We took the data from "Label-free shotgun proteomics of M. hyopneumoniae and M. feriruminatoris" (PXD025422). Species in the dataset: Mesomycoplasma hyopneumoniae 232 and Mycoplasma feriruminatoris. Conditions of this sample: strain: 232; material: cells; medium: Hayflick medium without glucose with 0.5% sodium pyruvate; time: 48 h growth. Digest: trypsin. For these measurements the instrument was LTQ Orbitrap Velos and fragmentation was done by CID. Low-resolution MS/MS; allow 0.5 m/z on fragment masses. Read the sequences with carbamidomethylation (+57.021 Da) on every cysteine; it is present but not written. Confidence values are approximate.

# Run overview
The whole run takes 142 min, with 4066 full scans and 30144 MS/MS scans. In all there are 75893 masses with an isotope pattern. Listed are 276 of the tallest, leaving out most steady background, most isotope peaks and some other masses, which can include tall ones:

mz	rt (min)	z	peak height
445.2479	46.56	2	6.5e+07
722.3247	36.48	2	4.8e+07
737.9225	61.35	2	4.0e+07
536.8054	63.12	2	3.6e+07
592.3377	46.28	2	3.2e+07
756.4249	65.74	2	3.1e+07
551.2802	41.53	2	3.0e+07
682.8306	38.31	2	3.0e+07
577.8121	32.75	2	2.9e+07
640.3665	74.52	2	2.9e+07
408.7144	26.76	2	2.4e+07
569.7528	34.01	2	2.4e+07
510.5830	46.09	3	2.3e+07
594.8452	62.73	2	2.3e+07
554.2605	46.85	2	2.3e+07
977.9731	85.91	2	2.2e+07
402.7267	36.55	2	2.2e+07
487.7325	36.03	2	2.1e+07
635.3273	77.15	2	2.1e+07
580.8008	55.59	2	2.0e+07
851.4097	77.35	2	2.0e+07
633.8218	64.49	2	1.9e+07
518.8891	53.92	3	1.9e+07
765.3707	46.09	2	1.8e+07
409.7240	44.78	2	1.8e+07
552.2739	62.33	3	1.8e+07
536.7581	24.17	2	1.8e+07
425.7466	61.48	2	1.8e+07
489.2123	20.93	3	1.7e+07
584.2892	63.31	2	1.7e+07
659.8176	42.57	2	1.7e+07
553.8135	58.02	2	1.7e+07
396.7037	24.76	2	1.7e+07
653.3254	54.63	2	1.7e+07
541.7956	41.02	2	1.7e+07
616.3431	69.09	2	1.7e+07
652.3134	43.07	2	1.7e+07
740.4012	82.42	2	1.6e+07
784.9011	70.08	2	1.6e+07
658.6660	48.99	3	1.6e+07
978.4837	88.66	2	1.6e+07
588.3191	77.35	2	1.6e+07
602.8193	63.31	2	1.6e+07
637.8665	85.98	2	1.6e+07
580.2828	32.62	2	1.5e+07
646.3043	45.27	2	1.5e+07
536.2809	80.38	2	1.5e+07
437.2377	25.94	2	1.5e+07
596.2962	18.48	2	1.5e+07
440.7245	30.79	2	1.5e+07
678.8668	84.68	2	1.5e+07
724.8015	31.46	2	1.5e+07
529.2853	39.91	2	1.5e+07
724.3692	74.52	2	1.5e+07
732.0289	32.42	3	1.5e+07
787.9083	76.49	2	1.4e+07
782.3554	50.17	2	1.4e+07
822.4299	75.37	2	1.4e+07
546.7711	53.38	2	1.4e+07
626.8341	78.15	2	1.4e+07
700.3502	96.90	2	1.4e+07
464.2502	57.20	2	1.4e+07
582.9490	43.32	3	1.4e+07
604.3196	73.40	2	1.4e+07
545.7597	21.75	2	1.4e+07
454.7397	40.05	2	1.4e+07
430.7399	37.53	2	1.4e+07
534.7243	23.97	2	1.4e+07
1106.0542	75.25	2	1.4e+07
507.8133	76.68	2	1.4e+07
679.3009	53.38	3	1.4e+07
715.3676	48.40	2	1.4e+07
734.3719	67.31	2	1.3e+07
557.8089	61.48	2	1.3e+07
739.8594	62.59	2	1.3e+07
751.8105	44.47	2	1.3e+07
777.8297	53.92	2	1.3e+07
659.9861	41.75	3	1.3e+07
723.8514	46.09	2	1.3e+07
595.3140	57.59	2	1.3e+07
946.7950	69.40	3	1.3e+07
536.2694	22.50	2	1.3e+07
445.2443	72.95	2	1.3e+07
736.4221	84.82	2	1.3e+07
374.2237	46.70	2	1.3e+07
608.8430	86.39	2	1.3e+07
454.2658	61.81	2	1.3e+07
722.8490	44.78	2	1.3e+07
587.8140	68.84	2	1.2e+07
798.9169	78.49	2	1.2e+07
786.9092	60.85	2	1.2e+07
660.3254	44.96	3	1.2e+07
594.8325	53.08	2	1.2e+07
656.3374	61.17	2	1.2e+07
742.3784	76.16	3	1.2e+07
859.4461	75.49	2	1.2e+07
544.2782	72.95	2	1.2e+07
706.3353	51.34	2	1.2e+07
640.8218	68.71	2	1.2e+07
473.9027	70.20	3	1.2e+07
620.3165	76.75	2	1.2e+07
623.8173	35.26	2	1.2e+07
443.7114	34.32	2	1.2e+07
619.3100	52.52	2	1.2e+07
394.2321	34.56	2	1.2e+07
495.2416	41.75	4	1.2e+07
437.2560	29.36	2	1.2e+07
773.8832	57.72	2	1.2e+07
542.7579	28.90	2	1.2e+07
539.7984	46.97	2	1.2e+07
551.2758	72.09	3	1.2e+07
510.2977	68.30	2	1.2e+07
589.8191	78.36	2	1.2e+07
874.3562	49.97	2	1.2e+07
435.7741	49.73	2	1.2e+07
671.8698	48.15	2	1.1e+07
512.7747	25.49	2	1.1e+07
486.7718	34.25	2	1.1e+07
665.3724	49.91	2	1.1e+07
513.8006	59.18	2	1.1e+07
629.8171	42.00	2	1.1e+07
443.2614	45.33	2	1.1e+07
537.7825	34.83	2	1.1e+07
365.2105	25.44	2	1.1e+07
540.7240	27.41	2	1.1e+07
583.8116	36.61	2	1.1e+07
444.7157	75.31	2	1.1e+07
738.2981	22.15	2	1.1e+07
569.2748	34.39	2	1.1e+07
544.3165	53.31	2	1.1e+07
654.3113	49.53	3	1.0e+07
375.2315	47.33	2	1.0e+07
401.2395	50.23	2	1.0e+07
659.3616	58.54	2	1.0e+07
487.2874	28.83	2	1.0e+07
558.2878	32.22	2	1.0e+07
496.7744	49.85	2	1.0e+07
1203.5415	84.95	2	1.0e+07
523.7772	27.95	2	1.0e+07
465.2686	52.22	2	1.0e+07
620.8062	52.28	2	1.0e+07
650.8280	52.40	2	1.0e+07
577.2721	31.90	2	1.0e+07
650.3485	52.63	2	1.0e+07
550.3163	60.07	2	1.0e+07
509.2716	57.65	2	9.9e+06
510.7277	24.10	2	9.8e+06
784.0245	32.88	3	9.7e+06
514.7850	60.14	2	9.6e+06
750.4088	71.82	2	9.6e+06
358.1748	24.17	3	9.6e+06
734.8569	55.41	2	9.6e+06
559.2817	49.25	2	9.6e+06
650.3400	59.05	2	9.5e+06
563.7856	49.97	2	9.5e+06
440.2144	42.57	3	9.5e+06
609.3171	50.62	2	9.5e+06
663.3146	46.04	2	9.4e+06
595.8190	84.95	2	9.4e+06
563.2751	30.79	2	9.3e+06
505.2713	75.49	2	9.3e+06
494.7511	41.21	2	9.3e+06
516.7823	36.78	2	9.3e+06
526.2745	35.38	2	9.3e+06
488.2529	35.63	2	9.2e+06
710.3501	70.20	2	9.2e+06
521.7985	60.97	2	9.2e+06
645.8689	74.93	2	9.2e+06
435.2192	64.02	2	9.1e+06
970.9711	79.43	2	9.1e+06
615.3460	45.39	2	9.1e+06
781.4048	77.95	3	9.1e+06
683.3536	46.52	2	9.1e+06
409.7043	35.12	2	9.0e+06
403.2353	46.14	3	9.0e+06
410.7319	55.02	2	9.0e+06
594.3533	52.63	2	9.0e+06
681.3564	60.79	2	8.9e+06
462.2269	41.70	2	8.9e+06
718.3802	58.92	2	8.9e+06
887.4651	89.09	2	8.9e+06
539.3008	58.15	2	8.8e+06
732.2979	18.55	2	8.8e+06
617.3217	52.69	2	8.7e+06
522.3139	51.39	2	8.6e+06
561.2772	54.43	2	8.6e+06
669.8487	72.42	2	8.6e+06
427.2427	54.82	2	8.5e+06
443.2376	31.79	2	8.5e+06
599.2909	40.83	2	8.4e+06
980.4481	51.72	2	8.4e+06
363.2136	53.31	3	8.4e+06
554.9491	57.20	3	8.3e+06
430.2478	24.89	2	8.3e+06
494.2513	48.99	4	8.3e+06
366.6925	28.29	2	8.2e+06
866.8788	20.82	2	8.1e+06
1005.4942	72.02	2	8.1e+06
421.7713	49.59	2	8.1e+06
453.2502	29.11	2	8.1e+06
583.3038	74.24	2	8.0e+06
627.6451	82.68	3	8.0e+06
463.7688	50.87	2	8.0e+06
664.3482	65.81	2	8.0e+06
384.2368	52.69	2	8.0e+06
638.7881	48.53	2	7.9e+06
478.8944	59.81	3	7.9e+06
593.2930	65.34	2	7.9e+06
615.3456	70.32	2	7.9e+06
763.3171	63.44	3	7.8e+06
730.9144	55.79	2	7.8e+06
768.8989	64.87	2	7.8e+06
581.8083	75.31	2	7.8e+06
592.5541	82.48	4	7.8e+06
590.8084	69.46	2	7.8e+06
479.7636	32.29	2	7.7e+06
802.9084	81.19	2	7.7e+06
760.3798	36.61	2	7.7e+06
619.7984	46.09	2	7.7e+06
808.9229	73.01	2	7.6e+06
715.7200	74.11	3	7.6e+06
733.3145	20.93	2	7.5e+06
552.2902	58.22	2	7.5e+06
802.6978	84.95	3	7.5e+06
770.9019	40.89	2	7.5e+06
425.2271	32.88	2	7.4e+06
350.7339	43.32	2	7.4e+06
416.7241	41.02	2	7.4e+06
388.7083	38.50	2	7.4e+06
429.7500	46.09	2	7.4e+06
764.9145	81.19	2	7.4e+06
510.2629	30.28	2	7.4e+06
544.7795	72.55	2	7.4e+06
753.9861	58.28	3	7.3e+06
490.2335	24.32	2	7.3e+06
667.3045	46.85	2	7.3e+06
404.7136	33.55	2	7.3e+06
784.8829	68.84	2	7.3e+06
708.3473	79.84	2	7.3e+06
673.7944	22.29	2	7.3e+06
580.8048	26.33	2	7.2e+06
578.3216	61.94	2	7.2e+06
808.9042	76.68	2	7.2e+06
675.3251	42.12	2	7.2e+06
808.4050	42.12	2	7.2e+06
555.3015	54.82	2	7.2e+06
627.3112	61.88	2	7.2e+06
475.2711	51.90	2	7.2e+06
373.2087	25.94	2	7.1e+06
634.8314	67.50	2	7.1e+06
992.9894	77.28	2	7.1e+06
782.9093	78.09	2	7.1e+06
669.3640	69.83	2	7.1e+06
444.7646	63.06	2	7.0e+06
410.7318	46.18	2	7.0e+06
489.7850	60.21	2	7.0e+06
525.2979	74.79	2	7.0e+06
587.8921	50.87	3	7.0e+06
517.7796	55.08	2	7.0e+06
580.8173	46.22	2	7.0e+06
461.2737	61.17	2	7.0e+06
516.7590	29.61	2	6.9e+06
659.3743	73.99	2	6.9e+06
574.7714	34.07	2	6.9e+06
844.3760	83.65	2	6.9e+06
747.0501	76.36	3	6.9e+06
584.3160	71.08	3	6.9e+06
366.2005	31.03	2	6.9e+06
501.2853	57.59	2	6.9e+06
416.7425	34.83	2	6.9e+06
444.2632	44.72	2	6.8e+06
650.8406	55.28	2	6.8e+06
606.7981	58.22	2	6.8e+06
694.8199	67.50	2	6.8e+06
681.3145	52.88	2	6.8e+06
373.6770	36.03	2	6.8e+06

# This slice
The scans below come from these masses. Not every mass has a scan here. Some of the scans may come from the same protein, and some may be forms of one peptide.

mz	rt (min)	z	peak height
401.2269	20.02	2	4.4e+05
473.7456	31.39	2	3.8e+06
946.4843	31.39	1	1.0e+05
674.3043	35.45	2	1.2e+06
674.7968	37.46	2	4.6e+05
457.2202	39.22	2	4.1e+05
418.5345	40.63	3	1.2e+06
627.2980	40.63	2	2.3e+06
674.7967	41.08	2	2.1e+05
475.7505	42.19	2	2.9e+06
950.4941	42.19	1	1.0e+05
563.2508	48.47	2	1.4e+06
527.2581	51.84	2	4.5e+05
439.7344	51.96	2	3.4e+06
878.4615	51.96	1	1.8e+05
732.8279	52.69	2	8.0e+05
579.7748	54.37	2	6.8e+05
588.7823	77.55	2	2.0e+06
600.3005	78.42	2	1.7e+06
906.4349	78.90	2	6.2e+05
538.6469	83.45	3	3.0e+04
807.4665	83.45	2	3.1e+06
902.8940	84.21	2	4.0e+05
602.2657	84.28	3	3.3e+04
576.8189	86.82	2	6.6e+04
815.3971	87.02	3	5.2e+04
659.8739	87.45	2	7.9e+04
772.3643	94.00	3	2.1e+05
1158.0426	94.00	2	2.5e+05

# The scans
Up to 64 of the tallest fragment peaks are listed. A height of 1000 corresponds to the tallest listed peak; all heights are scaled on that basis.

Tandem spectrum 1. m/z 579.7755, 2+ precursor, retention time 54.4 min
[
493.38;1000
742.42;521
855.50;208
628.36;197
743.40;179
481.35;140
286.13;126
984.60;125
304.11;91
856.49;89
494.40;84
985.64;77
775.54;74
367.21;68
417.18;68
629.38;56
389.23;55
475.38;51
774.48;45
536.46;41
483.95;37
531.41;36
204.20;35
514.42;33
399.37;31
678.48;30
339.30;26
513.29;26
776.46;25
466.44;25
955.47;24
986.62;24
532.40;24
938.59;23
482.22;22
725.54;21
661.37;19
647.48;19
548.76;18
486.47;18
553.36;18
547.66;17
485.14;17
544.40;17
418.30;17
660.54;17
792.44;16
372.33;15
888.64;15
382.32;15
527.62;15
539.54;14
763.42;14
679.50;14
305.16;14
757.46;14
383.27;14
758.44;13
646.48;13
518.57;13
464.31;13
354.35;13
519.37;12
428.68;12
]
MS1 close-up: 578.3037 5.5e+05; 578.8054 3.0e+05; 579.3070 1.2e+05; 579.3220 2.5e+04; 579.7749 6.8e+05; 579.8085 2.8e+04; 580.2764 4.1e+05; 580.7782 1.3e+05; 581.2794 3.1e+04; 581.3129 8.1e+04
Match: SSEINFNYGK, very strong
Peak assignments: y2+ = 204.20, b3-H2O+ = 286.13, b3+ = 304.11, y3+ = 367.21, a4+ = 389.23, b4-H2O+ = 399.37, b4+ = 417.18, b4+ M+1 = 418.30, y4+ = 481.35, y4+ M+1 = 482.22, b5-H2O+ = 513.29, b5-NH3+ = 514.42, b5+ = 531.41, y9++ = 536.46, y5+ = 628.36, y5+ M+1 = 629.38, b6+ = 678.48, b6+ M+1 = 679.50, y6+ = 742.42, y6+ M+1 = 743.40, b7-H2O+ = 774.48, y7+ = 855.50, y7+ M+1 = 856.49, b8-NH3+ = 938.59, b8+ = 955.47, y8+ = 984.60, y8+ M+1 = 985.64

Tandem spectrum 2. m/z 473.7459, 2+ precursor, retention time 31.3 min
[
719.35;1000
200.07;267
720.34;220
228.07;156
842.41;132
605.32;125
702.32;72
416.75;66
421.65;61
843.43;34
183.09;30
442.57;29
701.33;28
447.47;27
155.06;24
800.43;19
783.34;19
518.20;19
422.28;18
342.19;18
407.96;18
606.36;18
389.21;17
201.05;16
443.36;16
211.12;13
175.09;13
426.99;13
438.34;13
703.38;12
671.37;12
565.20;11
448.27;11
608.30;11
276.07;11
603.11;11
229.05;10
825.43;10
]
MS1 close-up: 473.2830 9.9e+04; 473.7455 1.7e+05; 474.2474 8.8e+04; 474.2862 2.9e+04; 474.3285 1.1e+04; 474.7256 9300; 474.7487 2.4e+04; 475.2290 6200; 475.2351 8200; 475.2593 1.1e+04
Match: NINSEIEK, very strong
Peak assignments: a2+ = 200.07, b2+ = 228.07, y7++ = 416.75, y5+ = 605.32, y5+ M+1 = 606.36, y6-H2O+ = 701.33, y6-NH3+ = 702.32, y6-NH3+ M+1 = 703.38, y6+ = 719.35, y6+ M+1 = 720.34

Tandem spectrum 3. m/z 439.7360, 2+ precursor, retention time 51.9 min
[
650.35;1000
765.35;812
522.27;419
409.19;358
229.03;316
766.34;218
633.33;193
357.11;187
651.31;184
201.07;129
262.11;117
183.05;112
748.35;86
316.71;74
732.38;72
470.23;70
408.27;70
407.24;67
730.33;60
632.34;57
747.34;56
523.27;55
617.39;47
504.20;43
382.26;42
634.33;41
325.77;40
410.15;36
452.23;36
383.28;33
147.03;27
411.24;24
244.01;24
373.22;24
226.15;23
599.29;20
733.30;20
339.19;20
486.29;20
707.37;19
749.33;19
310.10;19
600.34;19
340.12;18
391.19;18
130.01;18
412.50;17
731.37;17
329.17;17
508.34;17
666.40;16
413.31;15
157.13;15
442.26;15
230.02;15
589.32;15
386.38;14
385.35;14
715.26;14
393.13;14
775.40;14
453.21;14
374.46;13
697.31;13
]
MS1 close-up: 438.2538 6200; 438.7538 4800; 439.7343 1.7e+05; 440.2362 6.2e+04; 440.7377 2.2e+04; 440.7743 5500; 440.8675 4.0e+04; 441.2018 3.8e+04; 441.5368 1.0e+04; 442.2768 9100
Match: IDQLFDK, very strong
Peak assignments: y1+ = 147.03, a2+ = 201.07, b2+ = 229.03, y2+ = 262.11, y5++ = 325.77, b3+ = 357.11, y3+ = 409.19, y3+ M+1 = 410.15, b4-H2O+ = 452.23, b4+ = 470.23, y4-H2O+ = 504.20, y4+ = 522.27, y4+ M+1 = 523.27, b5-H2O+ = 599.29, b5+ = 617.39, y5-H2O+ = 632.34, y5-NH3+ = 633.33, y5-NH3+ M+1 = 634.33, y5+ = 650.35, y5+ M+1 = 651.31, b6+ = 732.38, b6+ M+1 = 733.30, y6-H2O+ = 747.34, y6-NH3+ = 748.35, y6-NH3+ M+1 = 749.33, y6+ = 765.35, y6+ M+1 = 766.34

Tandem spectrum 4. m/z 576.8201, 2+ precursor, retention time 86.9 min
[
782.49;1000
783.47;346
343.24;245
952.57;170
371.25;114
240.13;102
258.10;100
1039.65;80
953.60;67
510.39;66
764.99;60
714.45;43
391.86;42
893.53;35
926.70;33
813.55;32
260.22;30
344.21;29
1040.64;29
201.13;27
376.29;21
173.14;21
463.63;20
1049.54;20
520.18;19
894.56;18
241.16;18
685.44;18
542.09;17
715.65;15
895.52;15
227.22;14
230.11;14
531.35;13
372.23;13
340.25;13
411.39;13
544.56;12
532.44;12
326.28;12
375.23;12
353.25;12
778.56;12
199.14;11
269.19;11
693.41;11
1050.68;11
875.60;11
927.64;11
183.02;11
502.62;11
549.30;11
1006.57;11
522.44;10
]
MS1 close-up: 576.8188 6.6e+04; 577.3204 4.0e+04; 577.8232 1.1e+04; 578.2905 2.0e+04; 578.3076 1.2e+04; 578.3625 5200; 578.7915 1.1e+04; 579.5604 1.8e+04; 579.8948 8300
Match: ISGLPYFDIK, very strong
Peak assignments: a2+ = 173.14, b2+ = 201.13, b3-H2O+ = 240.13, b3+ = 258.10, y2+ = 260.22, a4+ or y5++ = 343.24, b4+ = 371.25, b4+ M+1 = 372.23, y6++ = 391.86, y6+ = 782.49, y6+ M+1 = 783.47, b8+ = 893.53, b8+ M+1 = 894.56, y8+ = 952.57, y8+ M+1 = 953.60, y9+ = 1039.65, y9+ M+1 = 1040.64

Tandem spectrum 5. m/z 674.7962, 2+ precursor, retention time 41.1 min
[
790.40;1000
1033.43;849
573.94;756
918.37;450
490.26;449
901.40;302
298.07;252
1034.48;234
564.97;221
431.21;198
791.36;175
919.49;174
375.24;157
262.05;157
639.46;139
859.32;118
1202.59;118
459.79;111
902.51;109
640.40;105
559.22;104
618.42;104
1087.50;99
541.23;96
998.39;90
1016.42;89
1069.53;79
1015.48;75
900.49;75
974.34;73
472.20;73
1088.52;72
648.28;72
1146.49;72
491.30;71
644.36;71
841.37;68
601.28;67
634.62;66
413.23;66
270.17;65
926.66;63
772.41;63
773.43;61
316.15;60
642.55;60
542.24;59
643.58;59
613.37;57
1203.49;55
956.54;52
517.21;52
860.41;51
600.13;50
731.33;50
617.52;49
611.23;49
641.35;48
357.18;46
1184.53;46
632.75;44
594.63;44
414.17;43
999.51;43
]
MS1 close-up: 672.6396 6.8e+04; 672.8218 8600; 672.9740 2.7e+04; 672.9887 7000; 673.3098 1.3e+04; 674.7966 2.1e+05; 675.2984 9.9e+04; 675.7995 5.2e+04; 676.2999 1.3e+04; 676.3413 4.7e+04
Match: DSLDQN[+0.9840]GQDLDK, strong
Peak assignments: y2+ = 262.05, b3-H2O+ = 298.07, b3+ = 316.15, y3-H2O+ = 357.18, y3+ = 375.24, b4-H2O+ = 413.23, b4+ = 431.21, y8++ = 459.79, y4-H2O+ = 472.20, y4+ = 490.26, y4+ M+1 = 491.30, y9++ = 517.21, b5-H2O+ = 541.23, b5+ = 559.22, y10-H2O++ = 564.97, y10++ = 573.94, y5-NH3+ = 601.28, y5+ = 618.42, b7+ = 731.33, y7-H2O+ = 772.41, y7+ = 790.40, y7+ M+1 = 791.36, b8-H2O+ = 841.37, b8+ = 859.32, b8+ M+1 = 860.41, y8-H2O+ = 900.49, y8-NH3+ = 901.40, y8-NH3+ M+1 = 902.51, y8+ = 918.37, y8+ M+1 = 919.49, b9+ = 974.34, y9-H2O+ = 1015.48, y9-NH3+ = 1016.42, y9+ = 1033.43, y9+ M+1 = 1034.48, b10-H2O+ = 1069.53, b10+ = 1087.50, b10+ M+1 = 1088.52, y10+ = 1146.49, b11-H2O+ = 1184.53, b11+ = 1202.59, b11+ M+1 = 1203.49

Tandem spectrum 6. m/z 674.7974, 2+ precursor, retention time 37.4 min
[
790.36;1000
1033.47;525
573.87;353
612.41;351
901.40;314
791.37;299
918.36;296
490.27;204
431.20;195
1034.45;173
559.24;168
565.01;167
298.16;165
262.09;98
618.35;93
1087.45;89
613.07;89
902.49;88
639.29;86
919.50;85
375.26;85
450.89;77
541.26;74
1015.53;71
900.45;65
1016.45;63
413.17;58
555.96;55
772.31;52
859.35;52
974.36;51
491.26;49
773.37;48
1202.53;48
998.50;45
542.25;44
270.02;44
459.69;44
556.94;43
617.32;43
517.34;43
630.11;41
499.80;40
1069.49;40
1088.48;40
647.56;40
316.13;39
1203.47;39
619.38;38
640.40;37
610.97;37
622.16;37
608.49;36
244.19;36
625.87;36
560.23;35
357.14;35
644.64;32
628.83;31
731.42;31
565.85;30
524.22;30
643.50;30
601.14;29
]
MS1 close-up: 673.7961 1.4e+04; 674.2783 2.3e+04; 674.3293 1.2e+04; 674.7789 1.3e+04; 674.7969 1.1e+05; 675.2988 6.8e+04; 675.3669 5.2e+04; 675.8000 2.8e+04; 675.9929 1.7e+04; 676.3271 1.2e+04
Same precursor as scan 5, but 4 min earlier. Recurring here: scan 5's y4+, y5+, y7+, y8+, y8++, y9+, y9++ and y10++.
Match: DSLDQN[+0.9840]GQDLDK, strong
Peak assignments: y2-H2O+ = 244.19, y2+ = 262.09, b3-H2O+ = 298.16, b3+ = 316.13, y3-H2O+ = 357.14, y3+ = 375.26, b4-H2O+ = 413.17, b4+ = 431.20, y8++ = 459.69, y4+ = 490.27, y4+ M+1 = 491.26, y9++ = 517.34, b5-H2O+ = 541.26, b5+ = 559.24, b5+ M+1 = 560.23, y10-H2O++ = 565.01, y10++ = 573.87, y11++ = 617.32, y5+ = 618.35, y5+ M+1 = 619.38, b7+ = 731.42, y7-H2O+ = 772.31, y7+ = 790.36, y7+ M+1 = 791.37, b8+ = 859.35, y8-H2O+ = 900.45, y8-NH3+ = 901.40, y8-NH3+ M+1 = 902.49, y8+ = 918.36, y8+ M+1 = 919.50, b9+ = 974.36, y9-H2O+ = 1015.53, y9+ = 1033.47, y9+ M+1 = 1034.45, b10-H2O+ = 1069.49, b10+ = 1087.45, b10+ M+1 = 1088.48, b11+ = 1202.53, b11+ M+1 = 1203.47

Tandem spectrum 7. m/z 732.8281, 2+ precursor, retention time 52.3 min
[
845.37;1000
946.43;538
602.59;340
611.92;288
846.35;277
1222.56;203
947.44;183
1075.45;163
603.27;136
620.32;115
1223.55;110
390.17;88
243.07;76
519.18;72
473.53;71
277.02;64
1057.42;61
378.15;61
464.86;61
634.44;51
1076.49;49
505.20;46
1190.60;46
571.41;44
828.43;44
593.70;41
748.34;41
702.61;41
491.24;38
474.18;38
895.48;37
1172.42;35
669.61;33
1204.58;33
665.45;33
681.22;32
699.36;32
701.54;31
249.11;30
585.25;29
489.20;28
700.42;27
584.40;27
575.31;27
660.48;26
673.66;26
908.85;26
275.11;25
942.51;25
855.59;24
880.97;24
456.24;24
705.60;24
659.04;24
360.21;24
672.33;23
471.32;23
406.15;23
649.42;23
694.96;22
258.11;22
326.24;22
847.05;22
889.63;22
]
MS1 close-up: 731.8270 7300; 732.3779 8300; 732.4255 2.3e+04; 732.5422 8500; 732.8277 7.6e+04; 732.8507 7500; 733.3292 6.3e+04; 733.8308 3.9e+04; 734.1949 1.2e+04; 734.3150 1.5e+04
Match: LEFETPNEDDQK, very strong
Peak assignments: b2+ = 243.07, y2-NH3+ = 258.11, y2+ = 275.11, y3+ or b3+ = 390.17, a4+ = 491.24, y4+ = 505.20, b4+ = 519.18, y10++ = 611.92, b5+ = 620.32, b6-H2O+ = 699.36, y6+ = 748.34, y7-NH3+ = 828.43, y7+ = 845.37, y7+ M+1 = 846.35, b8-H2O+ = 942.51, y8+ = 946.43, y8+ M+1 = 947.44, y9+ or b9+ = 1075.45, b10-H2O+ = 1172.42, b10+ = 1190.60, y10-H2O+ = 1204.58, y10+ = 1222.56, y10+ M+1 = 1223.55

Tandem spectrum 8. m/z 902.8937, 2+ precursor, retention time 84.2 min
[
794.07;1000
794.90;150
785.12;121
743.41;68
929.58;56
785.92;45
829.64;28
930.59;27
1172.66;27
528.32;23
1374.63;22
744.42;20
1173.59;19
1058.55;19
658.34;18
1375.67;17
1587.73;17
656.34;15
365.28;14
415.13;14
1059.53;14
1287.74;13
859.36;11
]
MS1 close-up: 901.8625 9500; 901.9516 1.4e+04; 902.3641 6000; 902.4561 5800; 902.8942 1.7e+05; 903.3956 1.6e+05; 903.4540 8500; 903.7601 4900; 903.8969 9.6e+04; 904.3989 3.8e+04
Match: FAPDSDNEWSQYFAK, very strong
Peak assignments: y3+ = 365.28, y4+ = 528.32, y5+ = 656.34, y6+ = 743.41, y6+ M+1 = 744.42, y13-H2O++ = 785.12, y13++ = 794.07, y14++ = 829.64, b8-NH3+ = 859.36, y7+ = 929.58, y7+ M+1 = 930.59, y8+ = 1058.55, y8+ M+1 = 1059.53, y9+ = 1172.66, y9+ M+1 = 1173.59, y11+ = 1374.63, y11+ M+1 = 1375.67, b13+ = 1587.73

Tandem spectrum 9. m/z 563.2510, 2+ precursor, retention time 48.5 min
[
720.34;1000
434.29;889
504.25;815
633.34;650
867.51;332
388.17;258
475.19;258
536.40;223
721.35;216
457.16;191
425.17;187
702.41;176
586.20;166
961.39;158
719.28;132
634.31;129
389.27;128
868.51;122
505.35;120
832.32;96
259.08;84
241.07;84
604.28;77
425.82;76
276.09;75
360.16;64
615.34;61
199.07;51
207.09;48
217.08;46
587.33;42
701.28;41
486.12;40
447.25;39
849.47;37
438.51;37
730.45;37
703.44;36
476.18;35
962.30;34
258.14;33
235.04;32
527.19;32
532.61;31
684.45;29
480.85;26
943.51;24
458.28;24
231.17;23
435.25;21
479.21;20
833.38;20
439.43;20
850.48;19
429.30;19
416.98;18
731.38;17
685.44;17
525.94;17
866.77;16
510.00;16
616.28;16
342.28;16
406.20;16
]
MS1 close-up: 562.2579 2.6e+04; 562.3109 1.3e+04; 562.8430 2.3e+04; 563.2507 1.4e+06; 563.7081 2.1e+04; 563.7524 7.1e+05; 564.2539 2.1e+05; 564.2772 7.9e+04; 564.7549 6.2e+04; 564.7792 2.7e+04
Match: EEFSEDLEK, very strong
Peak assignments: a2+ = 231.17, b2-H2O+ = 241.07, y2-H2O+ = 258.14, b2+ = 259.08, y2+ = 276.09, b3-H2O+ = 388.17, y3+ = 389.27, b3+ = 406.20, y7-H2O++ = 425.17, y7++ = 434.29, b4-H2O+ = 475.19, y4+ = 504.25, y4+ M+1 = 505.35, b5-H2O+ = 604.28, y5-H2O+ = 615.34, y5+ = 633.34, y5+ M+1 = 634.31, y6-H2O+ = 702.41, y6-H2O+ M+1 = 703.44, b6-H2O+ = 719.28, y6+ = 720.34, y6+ M+1 = 721.35, b7-H2O+ = 832.32, b7-H2O+ M+1 = 833.38, y7-H2O+ = 849.47, y7+ = 867.51, y7+ M+1 = 868.51, b8-H2O+ = 961.39, b8-H2O+ M+1 = 962.30

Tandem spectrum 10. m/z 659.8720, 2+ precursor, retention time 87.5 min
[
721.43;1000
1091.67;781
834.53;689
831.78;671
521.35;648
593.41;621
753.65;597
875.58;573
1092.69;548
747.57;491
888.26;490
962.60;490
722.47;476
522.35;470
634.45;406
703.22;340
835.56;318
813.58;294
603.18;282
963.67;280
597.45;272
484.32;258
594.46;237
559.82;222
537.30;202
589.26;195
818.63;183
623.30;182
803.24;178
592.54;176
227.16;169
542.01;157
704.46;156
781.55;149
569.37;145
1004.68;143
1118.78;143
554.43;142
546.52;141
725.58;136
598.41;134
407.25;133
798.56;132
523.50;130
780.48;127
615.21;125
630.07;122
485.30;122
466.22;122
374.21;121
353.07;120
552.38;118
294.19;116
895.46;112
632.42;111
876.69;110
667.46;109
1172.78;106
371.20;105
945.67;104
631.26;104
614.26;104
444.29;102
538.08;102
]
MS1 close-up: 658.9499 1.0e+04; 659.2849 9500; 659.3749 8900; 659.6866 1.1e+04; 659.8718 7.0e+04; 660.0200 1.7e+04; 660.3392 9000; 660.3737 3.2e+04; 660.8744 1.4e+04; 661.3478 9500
Match: SLNEGALIFNLK, very strong
Peak assignments: y3+ = 374.21, b4+ = 444.29, b5-NH3+ = 484.32, y4+ = 521.35, b6-H2O+ = 554.43, y10++ = 559.82, y5+ = 634.45, b7-H2O+ = 667.46, y6+ = 747.57, b8-H2O+ = 780.48, b8-NH3+ = 781.55, b8+ = 798.56, y7+ = 818.63, y8+ = 875.58, y8+ M+1 = 876.69, b9+ = 945.67, y9+ = 1004.68, y10+ = 1118.78, b11+ = 1172.78

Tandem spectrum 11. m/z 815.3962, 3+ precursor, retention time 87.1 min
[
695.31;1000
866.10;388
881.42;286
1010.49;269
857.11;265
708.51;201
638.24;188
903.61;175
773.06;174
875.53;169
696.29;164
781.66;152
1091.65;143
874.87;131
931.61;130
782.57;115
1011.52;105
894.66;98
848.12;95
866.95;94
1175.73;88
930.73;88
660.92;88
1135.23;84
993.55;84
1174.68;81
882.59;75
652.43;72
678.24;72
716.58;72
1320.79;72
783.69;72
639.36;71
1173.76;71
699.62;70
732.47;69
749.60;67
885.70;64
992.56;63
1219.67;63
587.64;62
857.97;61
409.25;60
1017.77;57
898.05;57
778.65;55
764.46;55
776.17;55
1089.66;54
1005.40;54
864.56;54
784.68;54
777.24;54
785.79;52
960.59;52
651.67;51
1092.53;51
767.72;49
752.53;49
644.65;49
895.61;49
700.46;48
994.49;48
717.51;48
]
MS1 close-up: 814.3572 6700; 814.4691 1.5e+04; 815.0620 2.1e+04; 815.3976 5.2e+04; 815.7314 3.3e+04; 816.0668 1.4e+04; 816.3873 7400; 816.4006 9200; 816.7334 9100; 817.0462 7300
Match: KIDGSTNFENLTIESVGNDFSR as its M+1 isotope, very strong
Peak assignments: y3+ = 409.25, y5+ = 638.24, y5+ M+1 = 639.36, y6-NH3+ = 678.24, y6+ = 695.31, y6+ M+1 = 696.29, b13-H2O++ = 708.51, b14-H2O++ = 773.06, b16-H2O++ = 866.10, b16++ = 874.87, y8+ = 881.42, y8+ M+1 = 882.59, b17-H2O++ = 894.66, b17++ = 903.61, b18++ = 960.59, y9-NH3+ = 993.55, y9-NH3+ M+1 = 994.49, y9+ = 1010.49, y9+ M+1 = 1011.52, b20++ = 1091.65, b21++ = 1135.23, b11+ = 1219.67

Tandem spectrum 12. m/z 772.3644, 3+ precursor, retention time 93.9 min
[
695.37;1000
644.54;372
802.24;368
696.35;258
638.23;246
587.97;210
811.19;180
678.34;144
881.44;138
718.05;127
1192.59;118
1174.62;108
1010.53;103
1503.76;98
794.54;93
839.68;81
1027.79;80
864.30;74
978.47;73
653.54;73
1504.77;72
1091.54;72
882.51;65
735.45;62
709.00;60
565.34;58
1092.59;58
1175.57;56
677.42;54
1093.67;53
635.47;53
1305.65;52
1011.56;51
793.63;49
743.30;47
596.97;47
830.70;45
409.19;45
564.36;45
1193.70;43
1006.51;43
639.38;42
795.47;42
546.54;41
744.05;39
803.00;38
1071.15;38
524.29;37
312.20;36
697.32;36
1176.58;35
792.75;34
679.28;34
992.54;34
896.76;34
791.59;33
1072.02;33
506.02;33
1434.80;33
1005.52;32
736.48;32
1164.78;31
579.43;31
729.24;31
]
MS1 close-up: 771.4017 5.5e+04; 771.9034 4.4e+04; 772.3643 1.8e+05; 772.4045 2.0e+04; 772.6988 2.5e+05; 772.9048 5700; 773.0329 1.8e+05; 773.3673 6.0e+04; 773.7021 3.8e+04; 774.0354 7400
Match: IDGSTNFENLTIESVGNDFSR, very strong
Peak assignments: y3+ = 409.19, y4+ = 524.29, b11-H2O++ = 587.97, b11++ = 596.97, y5+ = 638.23, y5+ M+1 = 639.38, b12-H2O++ = 644.54, b12++ = 653.54, y6-H2O+ = 677.42, y6-NH3+ = 678.34, y6-NH3+ M+1 = 679.28, y6+ = 695.37, y6+ M+1 = 696.35, b13-H2O++ = 709.00, b13++ = 718.05, b7+ = 735.45, b7+ M+1 = 736.48, y7+ = 794.54, y7+ M+1 = 795.47, b15-H2O++ = 802.24, b15++ = 811.19, b16++ = 839.68, y8+ = 881.44, y8+ M+1 = 882.51, b9+ = 978.47, y9-H2O+ = 992.54, y18-H2O++ = 1006.51, y9+ = 1010.53, y9+ M+1 = 1011.56, b19++ = 1027.79, b20++ = 1071.15, b10+ = 1091.54, b11-H2O+ = 1174.62, b11+ = 1192.59, b11+ M+1 = 1193.70, b12+ = 1305.65, b13+ = 1434.80, b14-H2O+ = 1503.76, b14-H2O+ M+1 = 1504.77

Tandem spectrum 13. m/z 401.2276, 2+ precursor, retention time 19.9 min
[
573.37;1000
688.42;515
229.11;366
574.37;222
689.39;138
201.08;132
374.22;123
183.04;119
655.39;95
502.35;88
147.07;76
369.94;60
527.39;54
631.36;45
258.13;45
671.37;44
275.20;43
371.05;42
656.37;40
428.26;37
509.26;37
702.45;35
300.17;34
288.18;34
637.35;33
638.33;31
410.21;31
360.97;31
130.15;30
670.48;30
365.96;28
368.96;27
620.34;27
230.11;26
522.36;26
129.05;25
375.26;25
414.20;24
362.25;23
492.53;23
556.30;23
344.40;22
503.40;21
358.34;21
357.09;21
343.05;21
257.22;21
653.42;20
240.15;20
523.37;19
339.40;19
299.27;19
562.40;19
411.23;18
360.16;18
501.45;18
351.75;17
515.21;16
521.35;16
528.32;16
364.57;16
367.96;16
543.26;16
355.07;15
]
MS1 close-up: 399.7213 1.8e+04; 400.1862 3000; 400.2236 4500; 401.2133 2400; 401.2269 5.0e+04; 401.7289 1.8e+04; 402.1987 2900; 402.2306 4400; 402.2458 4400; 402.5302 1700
Match: IDAQVQK, very strong
Peak assignments: y1-NH3+ = 130.15, y1+ = 147.07, a2+ = 201.08, b2+ = 229.11, y2-H2O+ = 257.22, y2-NH3+ = 258.13, y2+ = 275.20, b3+ = 300.17, y3+ = 374.22, y3+ M+1 = 375.26, b4-H2O+ = 410.21, b4+ = 428.26, y4+ = 502.35, y4+ M+1 = 503.40, b5-H2O+ = 509.26, b5+ = 527.39, b5+ M+1 = 528.32, y5-NH3+ = 556.30, y5+ = 573.37, y5+ M+1 = 574.37, b6-H2O+ = 637.35, b6+ = 655.39, b6+ M+1 = 656.37, y6-H2O+ = 670.48, y6-NH3+ = 671.37, y6+ = 688.42, y6+ M+1 = 689.39

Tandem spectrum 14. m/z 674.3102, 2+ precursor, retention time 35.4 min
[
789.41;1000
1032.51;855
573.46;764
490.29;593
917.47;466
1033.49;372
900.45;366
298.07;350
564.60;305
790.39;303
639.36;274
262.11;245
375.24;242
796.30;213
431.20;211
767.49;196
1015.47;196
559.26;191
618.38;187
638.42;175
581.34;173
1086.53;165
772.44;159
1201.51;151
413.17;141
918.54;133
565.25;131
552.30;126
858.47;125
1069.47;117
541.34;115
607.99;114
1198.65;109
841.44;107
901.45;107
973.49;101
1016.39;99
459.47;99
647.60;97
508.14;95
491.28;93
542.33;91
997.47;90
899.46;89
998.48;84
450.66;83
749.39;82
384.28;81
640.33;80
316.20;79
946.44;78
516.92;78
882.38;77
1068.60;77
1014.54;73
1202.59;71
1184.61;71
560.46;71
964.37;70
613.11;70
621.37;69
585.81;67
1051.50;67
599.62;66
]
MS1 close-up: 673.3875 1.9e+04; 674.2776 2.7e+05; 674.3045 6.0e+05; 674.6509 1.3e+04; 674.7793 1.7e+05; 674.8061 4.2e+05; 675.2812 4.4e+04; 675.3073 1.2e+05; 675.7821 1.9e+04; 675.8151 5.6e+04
Relative to scan 5, this peptide measures about 0.97 Da lighter. Recurring here: scan 5's b5+, y2+, y3+, y4+, y5+, y8++, y9++ and y10++.
Match: DSLDQNGQDLDK, strong
Peak assignments: y2+ = 262.11, b3-H2O+ = 298.07, b3+ = 316.20, y3+ = 375.24, b4-H2O+ = 413.17, b4+ = 431.20, y8++ = 459.47, y4+ = 490.29, y4+ M+1 = 491.28, y9++ = 516.92, b5-H2O+ = 541.34, b5+ = 559.26, y10++ = 573.46, y5+ = 618.38, y7+ = 789.41, y7+ M+1 = 790.39, b8-NH3+ = 841.44, b8+ = 858.47, y8-H2O+ = 899.46, y8-NH3+ = 900.45, y8-NH3+ M+1 = 901.45, y8+ = 917.47, y8+ M+1 = 918.54, b9+ = 973.49, y9-H2O+ = 1014.54, y9-NH3+ = 1015.47, y9-NH3+ M+1 = 1016.39, y9+ = 1032.51, y9+ M+1 = 1033.49, b10-H2O+ = 1068.60, b10-NH3+ = 1069.47, b10+ = 1086.53, b11-NH3+ = 1184.61, b11+ = 1201.51, b11+ M+1 = 1202.59

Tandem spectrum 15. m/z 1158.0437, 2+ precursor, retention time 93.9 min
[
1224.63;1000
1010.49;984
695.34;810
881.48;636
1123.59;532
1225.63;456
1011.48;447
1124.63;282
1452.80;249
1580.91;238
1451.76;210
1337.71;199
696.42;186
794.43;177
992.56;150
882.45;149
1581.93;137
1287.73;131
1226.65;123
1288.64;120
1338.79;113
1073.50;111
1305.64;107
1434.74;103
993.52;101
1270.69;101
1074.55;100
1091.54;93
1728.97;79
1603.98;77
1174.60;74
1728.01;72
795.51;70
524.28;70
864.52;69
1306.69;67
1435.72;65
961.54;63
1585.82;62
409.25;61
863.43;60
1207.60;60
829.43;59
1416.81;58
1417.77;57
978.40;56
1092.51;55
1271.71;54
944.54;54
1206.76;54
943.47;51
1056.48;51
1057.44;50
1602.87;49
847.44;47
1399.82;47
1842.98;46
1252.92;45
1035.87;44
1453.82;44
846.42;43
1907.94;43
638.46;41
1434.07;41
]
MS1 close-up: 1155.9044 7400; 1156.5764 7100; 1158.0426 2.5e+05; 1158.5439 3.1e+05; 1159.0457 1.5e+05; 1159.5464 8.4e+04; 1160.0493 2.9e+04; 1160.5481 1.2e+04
The same neutral mass as scan 12, in a different charge state and at about the same time. Recurring here: scan 12's b13+, y3+, y4+, y5+, y6+, y7+, y8+ and y9+.
Match: IDGSTNFENLTIESVGNDFSR, very strong
Peak assignments: y3+ = 409.25, y4+ = 524.28, y5+ = 638.46, y6+ = 695.34, y6+ M+1 = 696.42, y7+ = 794.43, y7+ M+1 = 795.51, b8-H2O+ = 846.42, b8-NH3+ = 847.44, y8-H2O+ = 863.43, y8+ = 881.48, y8+ M+1 = 882.45, b9-NH3+ = 961.54, b9+ = 978.40, y9-H2O+ = 992.56, y9+ = 1010.49, y9+ M+1 = 1011.48, b10-H2O+ = 1073.50, b10+ = 1091.54, b10+ M+1 = 1092.51, y10+ = 1123.59, y10+ M+1 = 1124.63, b11-H2O+ = 1174.60, y11-H2O+ = 1206.76, y11-NH3+ = 1207.60, y11+ = 1224.63, y11+ M+1 = 1225.63, b12-H2O+ = 1287.73, b12+ = 1305.64, b12+ M+1 = 1306.69, y12+ = 1337.71, y12+ M+1 = 1338.79, b13-H2O+ = 1416.81, b13+ = 1434.74, b13+ M+1 = 1435.72, y13+ = 1451.76, y14+ = 1580.91, y14+ M+1 = 1581.93, b15-H2O+ = 1602.87, y15+ = 1728.01, y15+ M+1 = 1728.97

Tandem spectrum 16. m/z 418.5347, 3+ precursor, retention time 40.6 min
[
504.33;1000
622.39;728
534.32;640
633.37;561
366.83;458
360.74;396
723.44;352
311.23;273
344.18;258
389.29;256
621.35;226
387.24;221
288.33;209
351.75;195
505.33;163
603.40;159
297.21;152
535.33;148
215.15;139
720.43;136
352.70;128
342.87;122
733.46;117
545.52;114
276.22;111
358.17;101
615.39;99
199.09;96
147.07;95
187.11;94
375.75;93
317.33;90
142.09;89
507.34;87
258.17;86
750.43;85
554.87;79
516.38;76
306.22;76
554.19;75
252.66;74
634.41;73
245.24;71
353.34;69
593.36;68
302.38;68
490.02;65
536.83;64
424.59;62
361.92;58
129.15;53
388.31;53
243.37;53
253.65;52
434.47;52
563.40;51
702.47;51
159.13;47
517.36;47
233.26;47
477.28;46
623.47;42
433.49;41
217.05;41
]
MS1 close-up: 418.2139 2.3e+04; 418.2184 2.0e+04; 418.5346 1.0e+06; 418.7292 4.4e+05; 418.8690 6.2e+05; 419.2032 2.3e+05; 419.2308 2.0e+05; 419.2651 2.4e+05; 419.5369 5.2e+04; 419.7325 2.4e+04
Against scan 9, this peptide measures about 128.09 Da heavier. Shared peaks include that scan's y2+, y3+, y4+, y5+, y6+ and y7++. Moved by the same mass: scan 9's b2+ to 387.24 (b3+ here), b3+ to 534.32 (b4+ here).
Match: KEEFSEDLEK, very strong
Peak assignments: y1-H2O+ = 129.15, y1+ = 147.07, y4++ = 252.66, b2+ = 258.17, y2+ = 276.22, b5++ = 311.23, y5++ = 317.33, y6-H2O++ = 351.75, y6++ = 360.74, b6-H2O++ = 366.83, b6++ = 375.75, b3+ = 387.24, b3+ M+1 = 388.31, y3+ = 389.29, y7++ = 434.47, y4+ = 504.33, y4+ M+1 = 505.33, b4-H2O+ = 516.38, b4+ = 534.32, b4+ M+1 = 535.33, b9-H2O++ = 545.52, y9++ = 563.40, y5-H2O+ = 615.39, b5+ = 621.35, y5+ = 633.37, y5+ M+1 = 634.41, y6+ = 720.43, b6+ = 750.43

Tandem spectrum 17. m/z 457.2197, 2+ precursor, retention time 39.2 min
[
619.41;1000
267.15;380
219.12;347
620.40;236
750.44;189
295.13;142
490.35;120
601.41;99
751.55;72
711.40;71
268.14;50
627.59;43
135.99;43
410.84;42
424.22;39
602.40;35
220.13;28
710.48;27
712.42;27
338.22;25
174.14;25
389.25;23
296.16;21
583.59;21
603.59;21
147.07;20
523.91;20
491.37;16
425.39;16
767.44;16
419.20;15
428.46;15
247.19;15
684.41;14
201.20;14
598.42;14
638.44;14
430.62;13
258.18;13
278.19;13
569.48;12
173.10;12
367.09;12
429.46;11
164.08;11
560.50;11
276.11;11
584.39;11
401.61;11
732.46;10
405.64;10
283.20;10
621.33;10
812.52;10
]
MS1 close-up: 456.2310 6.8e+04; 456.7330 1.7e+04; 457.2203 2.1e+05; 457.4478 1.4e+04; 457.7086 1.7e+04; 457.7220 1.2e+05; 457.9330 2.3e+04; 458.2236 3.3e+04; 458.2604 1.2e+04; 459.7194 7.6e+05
Match: YMETLEK, very strong
Peak assignments: y1+ = 147.07, a2+ = 267.15, b2+ = 295.13, y3+ = 389.25, b3+ = 424.22, y4+ = 490.35, y4+ M+1 = 491.37, y5-H2O+ = 601.41, y5+ = 619.41, y5+ M+1 = 620.40, y6+ = 750.44, y6+ M+1 = 751.55

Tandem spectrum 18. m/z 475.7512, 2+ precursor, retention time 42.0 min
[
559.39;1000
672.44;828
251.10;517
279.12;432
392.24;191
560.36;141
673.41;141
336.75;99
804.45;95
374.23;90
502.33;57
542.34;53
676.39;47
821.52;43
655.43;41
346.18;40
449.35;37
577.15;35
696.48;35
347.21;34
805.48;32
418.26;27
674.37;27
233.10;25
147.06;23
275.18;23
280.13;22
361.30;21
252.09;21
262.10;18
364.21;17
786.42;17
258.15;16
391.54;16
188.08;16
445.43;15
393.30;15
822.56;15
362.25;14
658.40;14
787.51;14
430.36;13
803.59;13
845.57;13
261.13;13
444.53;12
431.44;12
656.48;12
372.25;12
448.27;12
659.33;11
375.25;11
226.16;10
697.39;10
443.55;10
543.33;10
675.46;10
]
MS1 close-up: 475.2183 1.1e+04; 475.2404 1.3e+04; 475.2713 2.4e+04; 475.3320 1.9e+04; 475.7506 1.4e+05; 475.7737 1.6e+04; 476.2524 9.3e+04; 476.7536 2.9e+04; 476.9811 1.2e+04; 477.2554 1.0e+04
Match: DYLGQVQK, very strong
Peak assignments: y1+ = 147.06, a2+ = 251.10, y2+ = 275.18, b2+ = 279.12, y6++ = 336.75, y3+ or b3-H2O+ = 374.23, b3+ = 392.24, b3+ M+1 = 393.30, y7++ = 418.26, b4+ = 449.35, y4+ = 502.33, y5-NH3+ = 542.34, y5-NH3+ M+1 = 543.33, y5+ = 559.39, y5+ M+1 = 560.36, b5+ = 577.15, y6-NH3+ = 655.43, y6-NH3+ M+1 = 656.48, y6+ = 672.44, y6+ M+1 = 673.41, b6+ = 676.39, b7+ = 804.45, b7+ M+1 = 805.48

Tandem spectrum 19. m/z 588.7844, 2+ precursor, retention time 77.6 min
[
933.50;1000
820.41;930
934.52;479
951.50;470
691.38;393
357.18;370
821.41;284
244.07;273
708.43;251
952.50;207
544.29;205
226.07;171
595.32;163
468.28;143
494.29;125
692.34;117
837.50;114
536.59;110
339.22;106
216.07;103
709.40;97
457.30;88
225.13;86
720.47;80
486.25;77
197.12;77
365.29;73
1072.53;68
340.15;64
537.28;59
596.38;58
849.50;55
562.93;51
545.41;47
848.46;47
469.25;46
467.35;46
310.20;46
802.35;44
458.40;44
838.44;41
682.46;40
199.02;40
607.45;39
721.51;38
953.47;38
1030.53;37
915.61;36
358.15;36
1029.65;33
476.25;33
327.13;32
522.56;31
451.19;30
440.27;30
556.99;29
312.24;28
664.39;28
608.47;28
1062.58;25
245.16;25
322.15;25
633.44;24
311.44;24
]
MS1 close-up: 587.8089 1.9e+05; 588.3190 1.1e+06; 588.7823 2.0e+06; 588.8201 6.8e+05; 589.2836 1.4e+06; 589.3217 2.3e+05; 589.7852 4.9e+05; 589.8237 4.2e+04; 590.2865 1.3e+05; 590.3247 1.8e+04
Match: NEIEFSFYK, very strong
Peak assignments: a2+ = 216.07, b2-H2O+ = 226.07, b2+ = 244.07, y2+ = 310.20, b3-H2O+ = 339.22, b3+ = 357.18, b3+ M+1 = 358.15, y3-NH3+ = 440.27, y3+ = 457.30, y7++ = 467.35, b4-H2O+ = 468.28, b4+ = 486.25, y4+ = 544.29, y4+ M+1 = 545.41, b5+ = 633.44, y5+ = 691.38, y5+ M+1 = 692.34, b6+ = 720.47, b6+ M+1 = 721.51, y6-H2O+ = 802.35, y6+ = 820.41, y6+ M+1 = 821.41, b7-H2O+ = 849.50, y7+ = 933.50, y7+ M+1 = 934.52, b8+ = 1030.53, y8+ = 1062.58

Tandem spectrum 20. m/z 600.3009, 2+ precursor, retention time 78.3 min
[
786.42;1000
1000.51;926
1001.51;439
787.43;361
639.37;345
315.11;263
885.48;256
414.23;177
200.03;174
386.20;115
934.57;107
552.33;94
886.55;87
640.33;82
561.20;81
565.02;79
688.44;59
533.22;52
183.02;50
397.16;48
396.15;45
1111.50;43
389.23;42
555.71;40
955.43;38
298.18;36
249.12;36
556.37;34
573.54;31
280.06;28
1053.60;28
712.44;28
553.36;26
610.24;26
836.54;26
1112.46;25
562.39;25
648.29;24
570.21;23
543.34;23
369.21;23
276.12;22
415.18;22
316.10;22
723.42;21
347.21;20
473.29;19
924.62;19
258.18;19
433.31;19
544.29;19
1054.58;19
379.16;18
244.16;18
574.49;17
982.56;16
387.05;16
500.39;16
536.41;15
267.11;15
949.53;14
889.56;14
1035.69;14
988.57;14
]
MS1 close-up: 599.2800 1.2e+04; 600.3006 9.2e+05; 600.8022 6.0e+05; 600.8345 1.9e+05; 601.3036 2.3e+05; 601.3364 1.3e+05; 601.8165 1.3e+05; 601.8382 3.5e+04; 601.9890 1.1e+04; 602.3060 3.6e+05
Match: AQDVFSYLEK, very strong
Peak assignments: b2-NH3+ = 183.02, b2+ = 200.03, y2+ = 276.12, b3-NH3+ = 298.18, b3+ = 315.11, a4+ = 386.20, y3+ = 389.23, b4-H2O+ = 396.15, b4-NH3+ = 397.16, b4+ = 414.23, b4+ M+1 = 415.18, b5-H2O+ = 543.34, y4+ = 552.33, y4+ M+1 = 553.36, b5+ = 561.20, b5+ M+1 = 562.39, y9++ = 565.02, y5+ = 639.37, y5+ M+1 = 640.33, b6+ = 648.29, y6+ = 786.42, y6+ M+1 = 787.43, y7+ = 885.48, y7+ M+1 = 886.55, y8+ = 1000.51, y8+ M+1 = 1001.51, b9+ = 1053.60, b9+ M+1 = 1054.58, y9-NH3+ = 1111.50, y9-NH3+ M+1 = 1112.46

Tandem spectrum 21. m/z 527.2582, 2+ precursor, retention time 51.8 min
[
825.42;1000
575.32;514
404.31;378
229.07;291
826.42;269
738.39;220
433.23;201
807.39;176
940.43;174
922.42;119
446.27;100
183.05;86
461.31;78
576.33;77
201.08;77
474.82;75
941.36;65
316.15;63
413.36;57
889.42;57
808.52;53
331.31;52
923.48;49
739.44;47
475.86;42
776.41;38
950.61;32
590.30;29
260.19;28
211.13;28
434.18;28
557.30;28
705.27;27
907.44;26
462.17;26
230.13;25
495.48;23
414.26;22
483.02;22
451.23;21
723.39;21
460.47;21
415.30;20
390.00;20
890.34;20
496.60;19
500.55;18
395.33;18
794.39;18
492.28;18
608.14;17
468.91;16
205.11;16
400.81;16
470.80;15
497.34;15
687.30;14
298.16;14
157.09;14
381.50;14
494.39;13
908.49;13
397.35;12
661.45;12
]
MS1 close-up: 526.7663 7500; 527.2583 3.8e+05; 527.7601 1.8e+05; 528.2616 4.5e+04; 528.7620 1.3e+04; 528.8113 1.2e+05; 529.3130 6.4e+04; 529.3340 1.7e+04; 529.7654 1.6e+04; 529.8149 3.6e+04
Match: LDSYEDALK, very strong
Peak assignments: a2+ = 201.08, b2-H2O+ = 211.13, b2+ = 229.07, y2+ = 260.19, b3+ = 316.15, y3+ = 331.31, y7-H2O++ = 404.31, y7++ = 413.36, y4+ = 446.27, a4+ = 451.23, b4-H2O+ = 461.31, b4-H2O+ M+1 = 462.17, y5-H2O+ = 557.30, y5+ = 575.32, y5+ M+1 = 576.33, b5-H2O+ = 590.30, b6-H2O+ = 705.27, b6+ = 723.39, y6+ = 738.39, y6+ M+1 = 739.44, b7-H2O+ = 776.41, y7-H2O+ = 807.39, y7-H2O+ M+1 = 808.52, y7+ = 825.42, y7+ M+1 = 826.42, b8-H2O+ = 889.42, b8-H2O+ M+1 = 890.34, b8+ = 907.44, b8+ M+1 = 908.49, y8-H2O+ = 922.42, y8+ = 940.43, y8+ M+1 = 941.36

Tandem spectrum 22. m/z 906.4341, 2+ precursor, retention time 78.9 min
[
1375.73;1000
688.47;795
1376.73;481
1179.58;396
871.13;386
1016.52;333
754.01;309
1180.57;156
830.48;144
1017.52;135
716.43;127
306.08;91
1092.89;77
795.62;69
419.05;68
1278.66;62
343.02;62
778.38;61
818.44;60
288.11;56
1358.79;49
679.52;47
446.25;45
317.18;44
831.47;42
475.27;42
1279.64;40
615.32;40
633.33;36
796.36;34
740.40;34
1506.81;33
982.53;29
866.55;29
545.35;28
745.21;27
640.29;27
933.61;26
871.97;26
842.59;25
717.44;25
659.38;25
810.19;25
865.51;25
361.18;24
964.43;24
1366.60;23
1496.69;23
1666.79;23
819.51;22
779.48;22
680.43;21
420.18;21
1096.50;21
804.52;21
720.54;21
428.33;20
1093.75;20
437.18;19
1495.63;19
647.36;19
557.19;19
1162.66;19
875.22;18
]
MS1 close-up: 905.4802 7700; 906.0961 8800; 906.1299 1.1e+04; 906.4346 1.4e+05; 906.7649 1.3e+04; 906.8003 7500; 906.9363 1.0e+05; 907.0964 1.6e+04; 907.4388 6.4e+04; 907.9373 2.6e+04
Match: GFTMPVYDANGNVEGLK, very strong
Peak assignments: b3-H2O+ = 288.11, b3+ = 306.08, y3+ = 317.18, b4-H2O+ = 419.05, y4-H2O+ = 428.33, b4+ = 437.18, y4+ = 446.25, y5+ = 545.35, b6-H2O+ = 615.32, b6+ = 633.33, y6+ = 659.38, y13++ = 688.47, y7+ = 716.43, y7+ M+1 = 717.44, y14++ = 754.01, b7-H2O+ = 778.38, b7-H2O+ M+1 = 779.48, b7+ = 796.36, y15++ = 804.52, y8+ = 830.48, y8+ M+1 = 831.47, b9-H2O+ = 964.43, b9+ = 982.53, y10+ = 1016.52, y10+ M+1 = 1017.52, b10+ = 1096.50, y11-NH3+ = 1162.66, y11+ = 1179.58, y11+ M+1 = 1180.57, y12+ = 1278.66, y12+ M+1 = 1279.64, b13+ = 1366.60, y13+ = 1375.73, y13+ M+1 = 1376.73, b14+ = 1495.63, y14+ = 1506.81

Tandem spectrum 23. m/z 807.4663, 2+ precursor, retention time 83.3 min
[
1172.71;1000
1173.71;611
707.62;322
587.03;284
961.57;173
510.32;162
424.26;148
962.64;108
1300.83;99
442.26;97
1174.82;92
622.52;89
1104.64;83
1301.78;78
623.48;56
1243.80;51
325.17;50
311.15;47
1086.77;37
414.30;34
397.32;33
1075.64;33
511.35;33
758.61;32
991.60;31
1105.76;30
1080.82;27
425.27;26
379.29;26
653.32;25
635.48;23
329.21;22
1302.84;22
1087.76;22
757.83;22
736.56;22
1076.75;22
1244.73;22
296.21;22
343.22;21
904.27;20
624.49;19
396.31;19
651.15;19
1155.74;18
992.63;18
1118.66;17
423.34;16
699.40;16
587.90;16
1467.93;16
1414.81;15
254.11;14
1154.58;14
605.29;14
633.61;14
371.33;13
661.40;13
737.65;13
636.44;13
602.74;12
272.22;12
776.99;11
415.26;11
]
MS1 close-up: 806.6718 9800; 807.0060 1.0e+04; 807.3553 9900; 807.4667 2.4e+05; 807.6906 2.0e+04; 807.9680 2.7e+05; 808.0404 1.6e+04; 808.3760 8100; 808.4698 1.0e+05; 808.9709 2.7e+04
Match: VTIGAPNPQLISYIK, very strong
Peak assignments: b3-H2O+ = 296.21, a4+ = 343.22, a5+ = 414.30, y3+ = 423.34, b5-H2O+ = 424.26, b5+ = 442.26, y4+ = 510.32, y10++ = 587.03, y11++ = 622.52, b7-H2O+ = 635.48, b7+ = 653.32, y13++ = 707.62, y6+ = 736.56, y6+ M+1 = 737.65, y8+ = 961.57, y8+ M+1 = 962.64, b10+ = 991.60, b10+ M+1 = 992.63, y9+ = 1075.64, b11-H2O+ = 1086.77, b11+ = 1104.64, b11+ M+1 = 1105.76, y10+ = 1172.71, y10+ M+1 = 1173.71, y11+ = 1243.80, y11+ M+1 = 1244.73, y12+ = 1300.83, y12+ M+1 = 1301.78

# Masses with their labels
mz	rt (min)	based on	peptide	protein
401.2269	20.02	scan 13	IDAQVQK	frr
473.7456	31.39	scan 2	NINSEIEK	frr
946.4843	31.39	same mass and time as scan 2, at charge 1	NINSEIEK	frr
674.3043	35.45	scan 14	DSLDQNGQDLDK	mhp640
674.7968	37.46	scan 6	DSLDQN[+0.9840]GQDLDK	mhp640
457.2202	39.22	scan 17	YMETLEK	mhp640
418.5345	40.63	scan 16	KEEFSEDLEK	frr
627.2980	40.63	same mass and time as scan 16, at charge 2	KEEFSEDLEK	frr
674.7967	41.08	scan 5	DSLDQN[+0.9840]GQDLDK	mhp640
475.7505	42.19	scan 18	DYLGQVQK	frr
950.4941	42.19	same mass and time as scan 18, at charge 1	DYLGQVQK	frr
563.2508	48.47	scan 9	EEFSEDLEK	frr
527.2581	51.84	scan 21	LDSYEDALK	mhp640
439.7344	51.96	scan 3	IDQLFDK	frr
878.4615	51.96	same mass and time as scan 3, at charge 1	IDQLFDK	frr
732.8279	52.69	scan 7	LEFETPNEDDQK	mhp640
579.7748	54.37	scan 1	SSEINFNYGK	mhp640
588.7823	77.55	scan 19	NEIEFSFYK	frr
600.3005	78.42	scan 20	AQDVFSYLEK	frr
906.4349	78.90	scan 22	GFTMPVYDANGNVEGLK	mhp640
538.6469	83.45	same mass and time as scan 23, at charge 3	VTIGAPNPQLISYIK	frr
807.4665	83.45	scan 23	VTIGAPNPQLISYIK	frr
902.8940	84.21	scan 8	FAPDSDNEWSQYFAK	mhp640
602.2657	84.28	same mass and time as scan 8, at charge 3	FAPDSDNEWSQYFAK	mhp640
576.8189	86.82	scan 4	ISGLPYFDIK	mhp640
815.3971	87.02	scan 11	KIDGSTNFENLTIESVGNDFSR as its M+1 isotope	mhp640
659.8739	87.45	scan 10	SLNEGALIFNLK	mhp640
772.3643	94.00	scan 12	IDGSTNFENLTIESVGNDFSR	mhp640
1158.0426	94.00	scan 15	IDGSTNFENLTIESVGNDFSR	mhp640

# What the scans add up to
- Scans 1, 4, 5, 6, 7, 8, 10, 11, 12, 14, 15, 17, 21 and 22: 11 peptides of Membrane lipoprotein (mhp640, Q5ZZR7, Mesomycoplasma hyopneumoniae). These scans cover residues 41-52, 81-114, 133-144, 169-178, 180-194, 207-213, 218-227, 252-260 and 262-278 of its 822 residues.
- Scans 2, 3, 9, 13, 16, 18, 19, 20 and 23: 9 peptides of Ribosome releasing factor (frr, Q600A5, Mesomycoplasma hyopneumoniae). These scans cover residues 3-11, 18-27, 32-46, 92-98 and 146-178 of its 186 residues.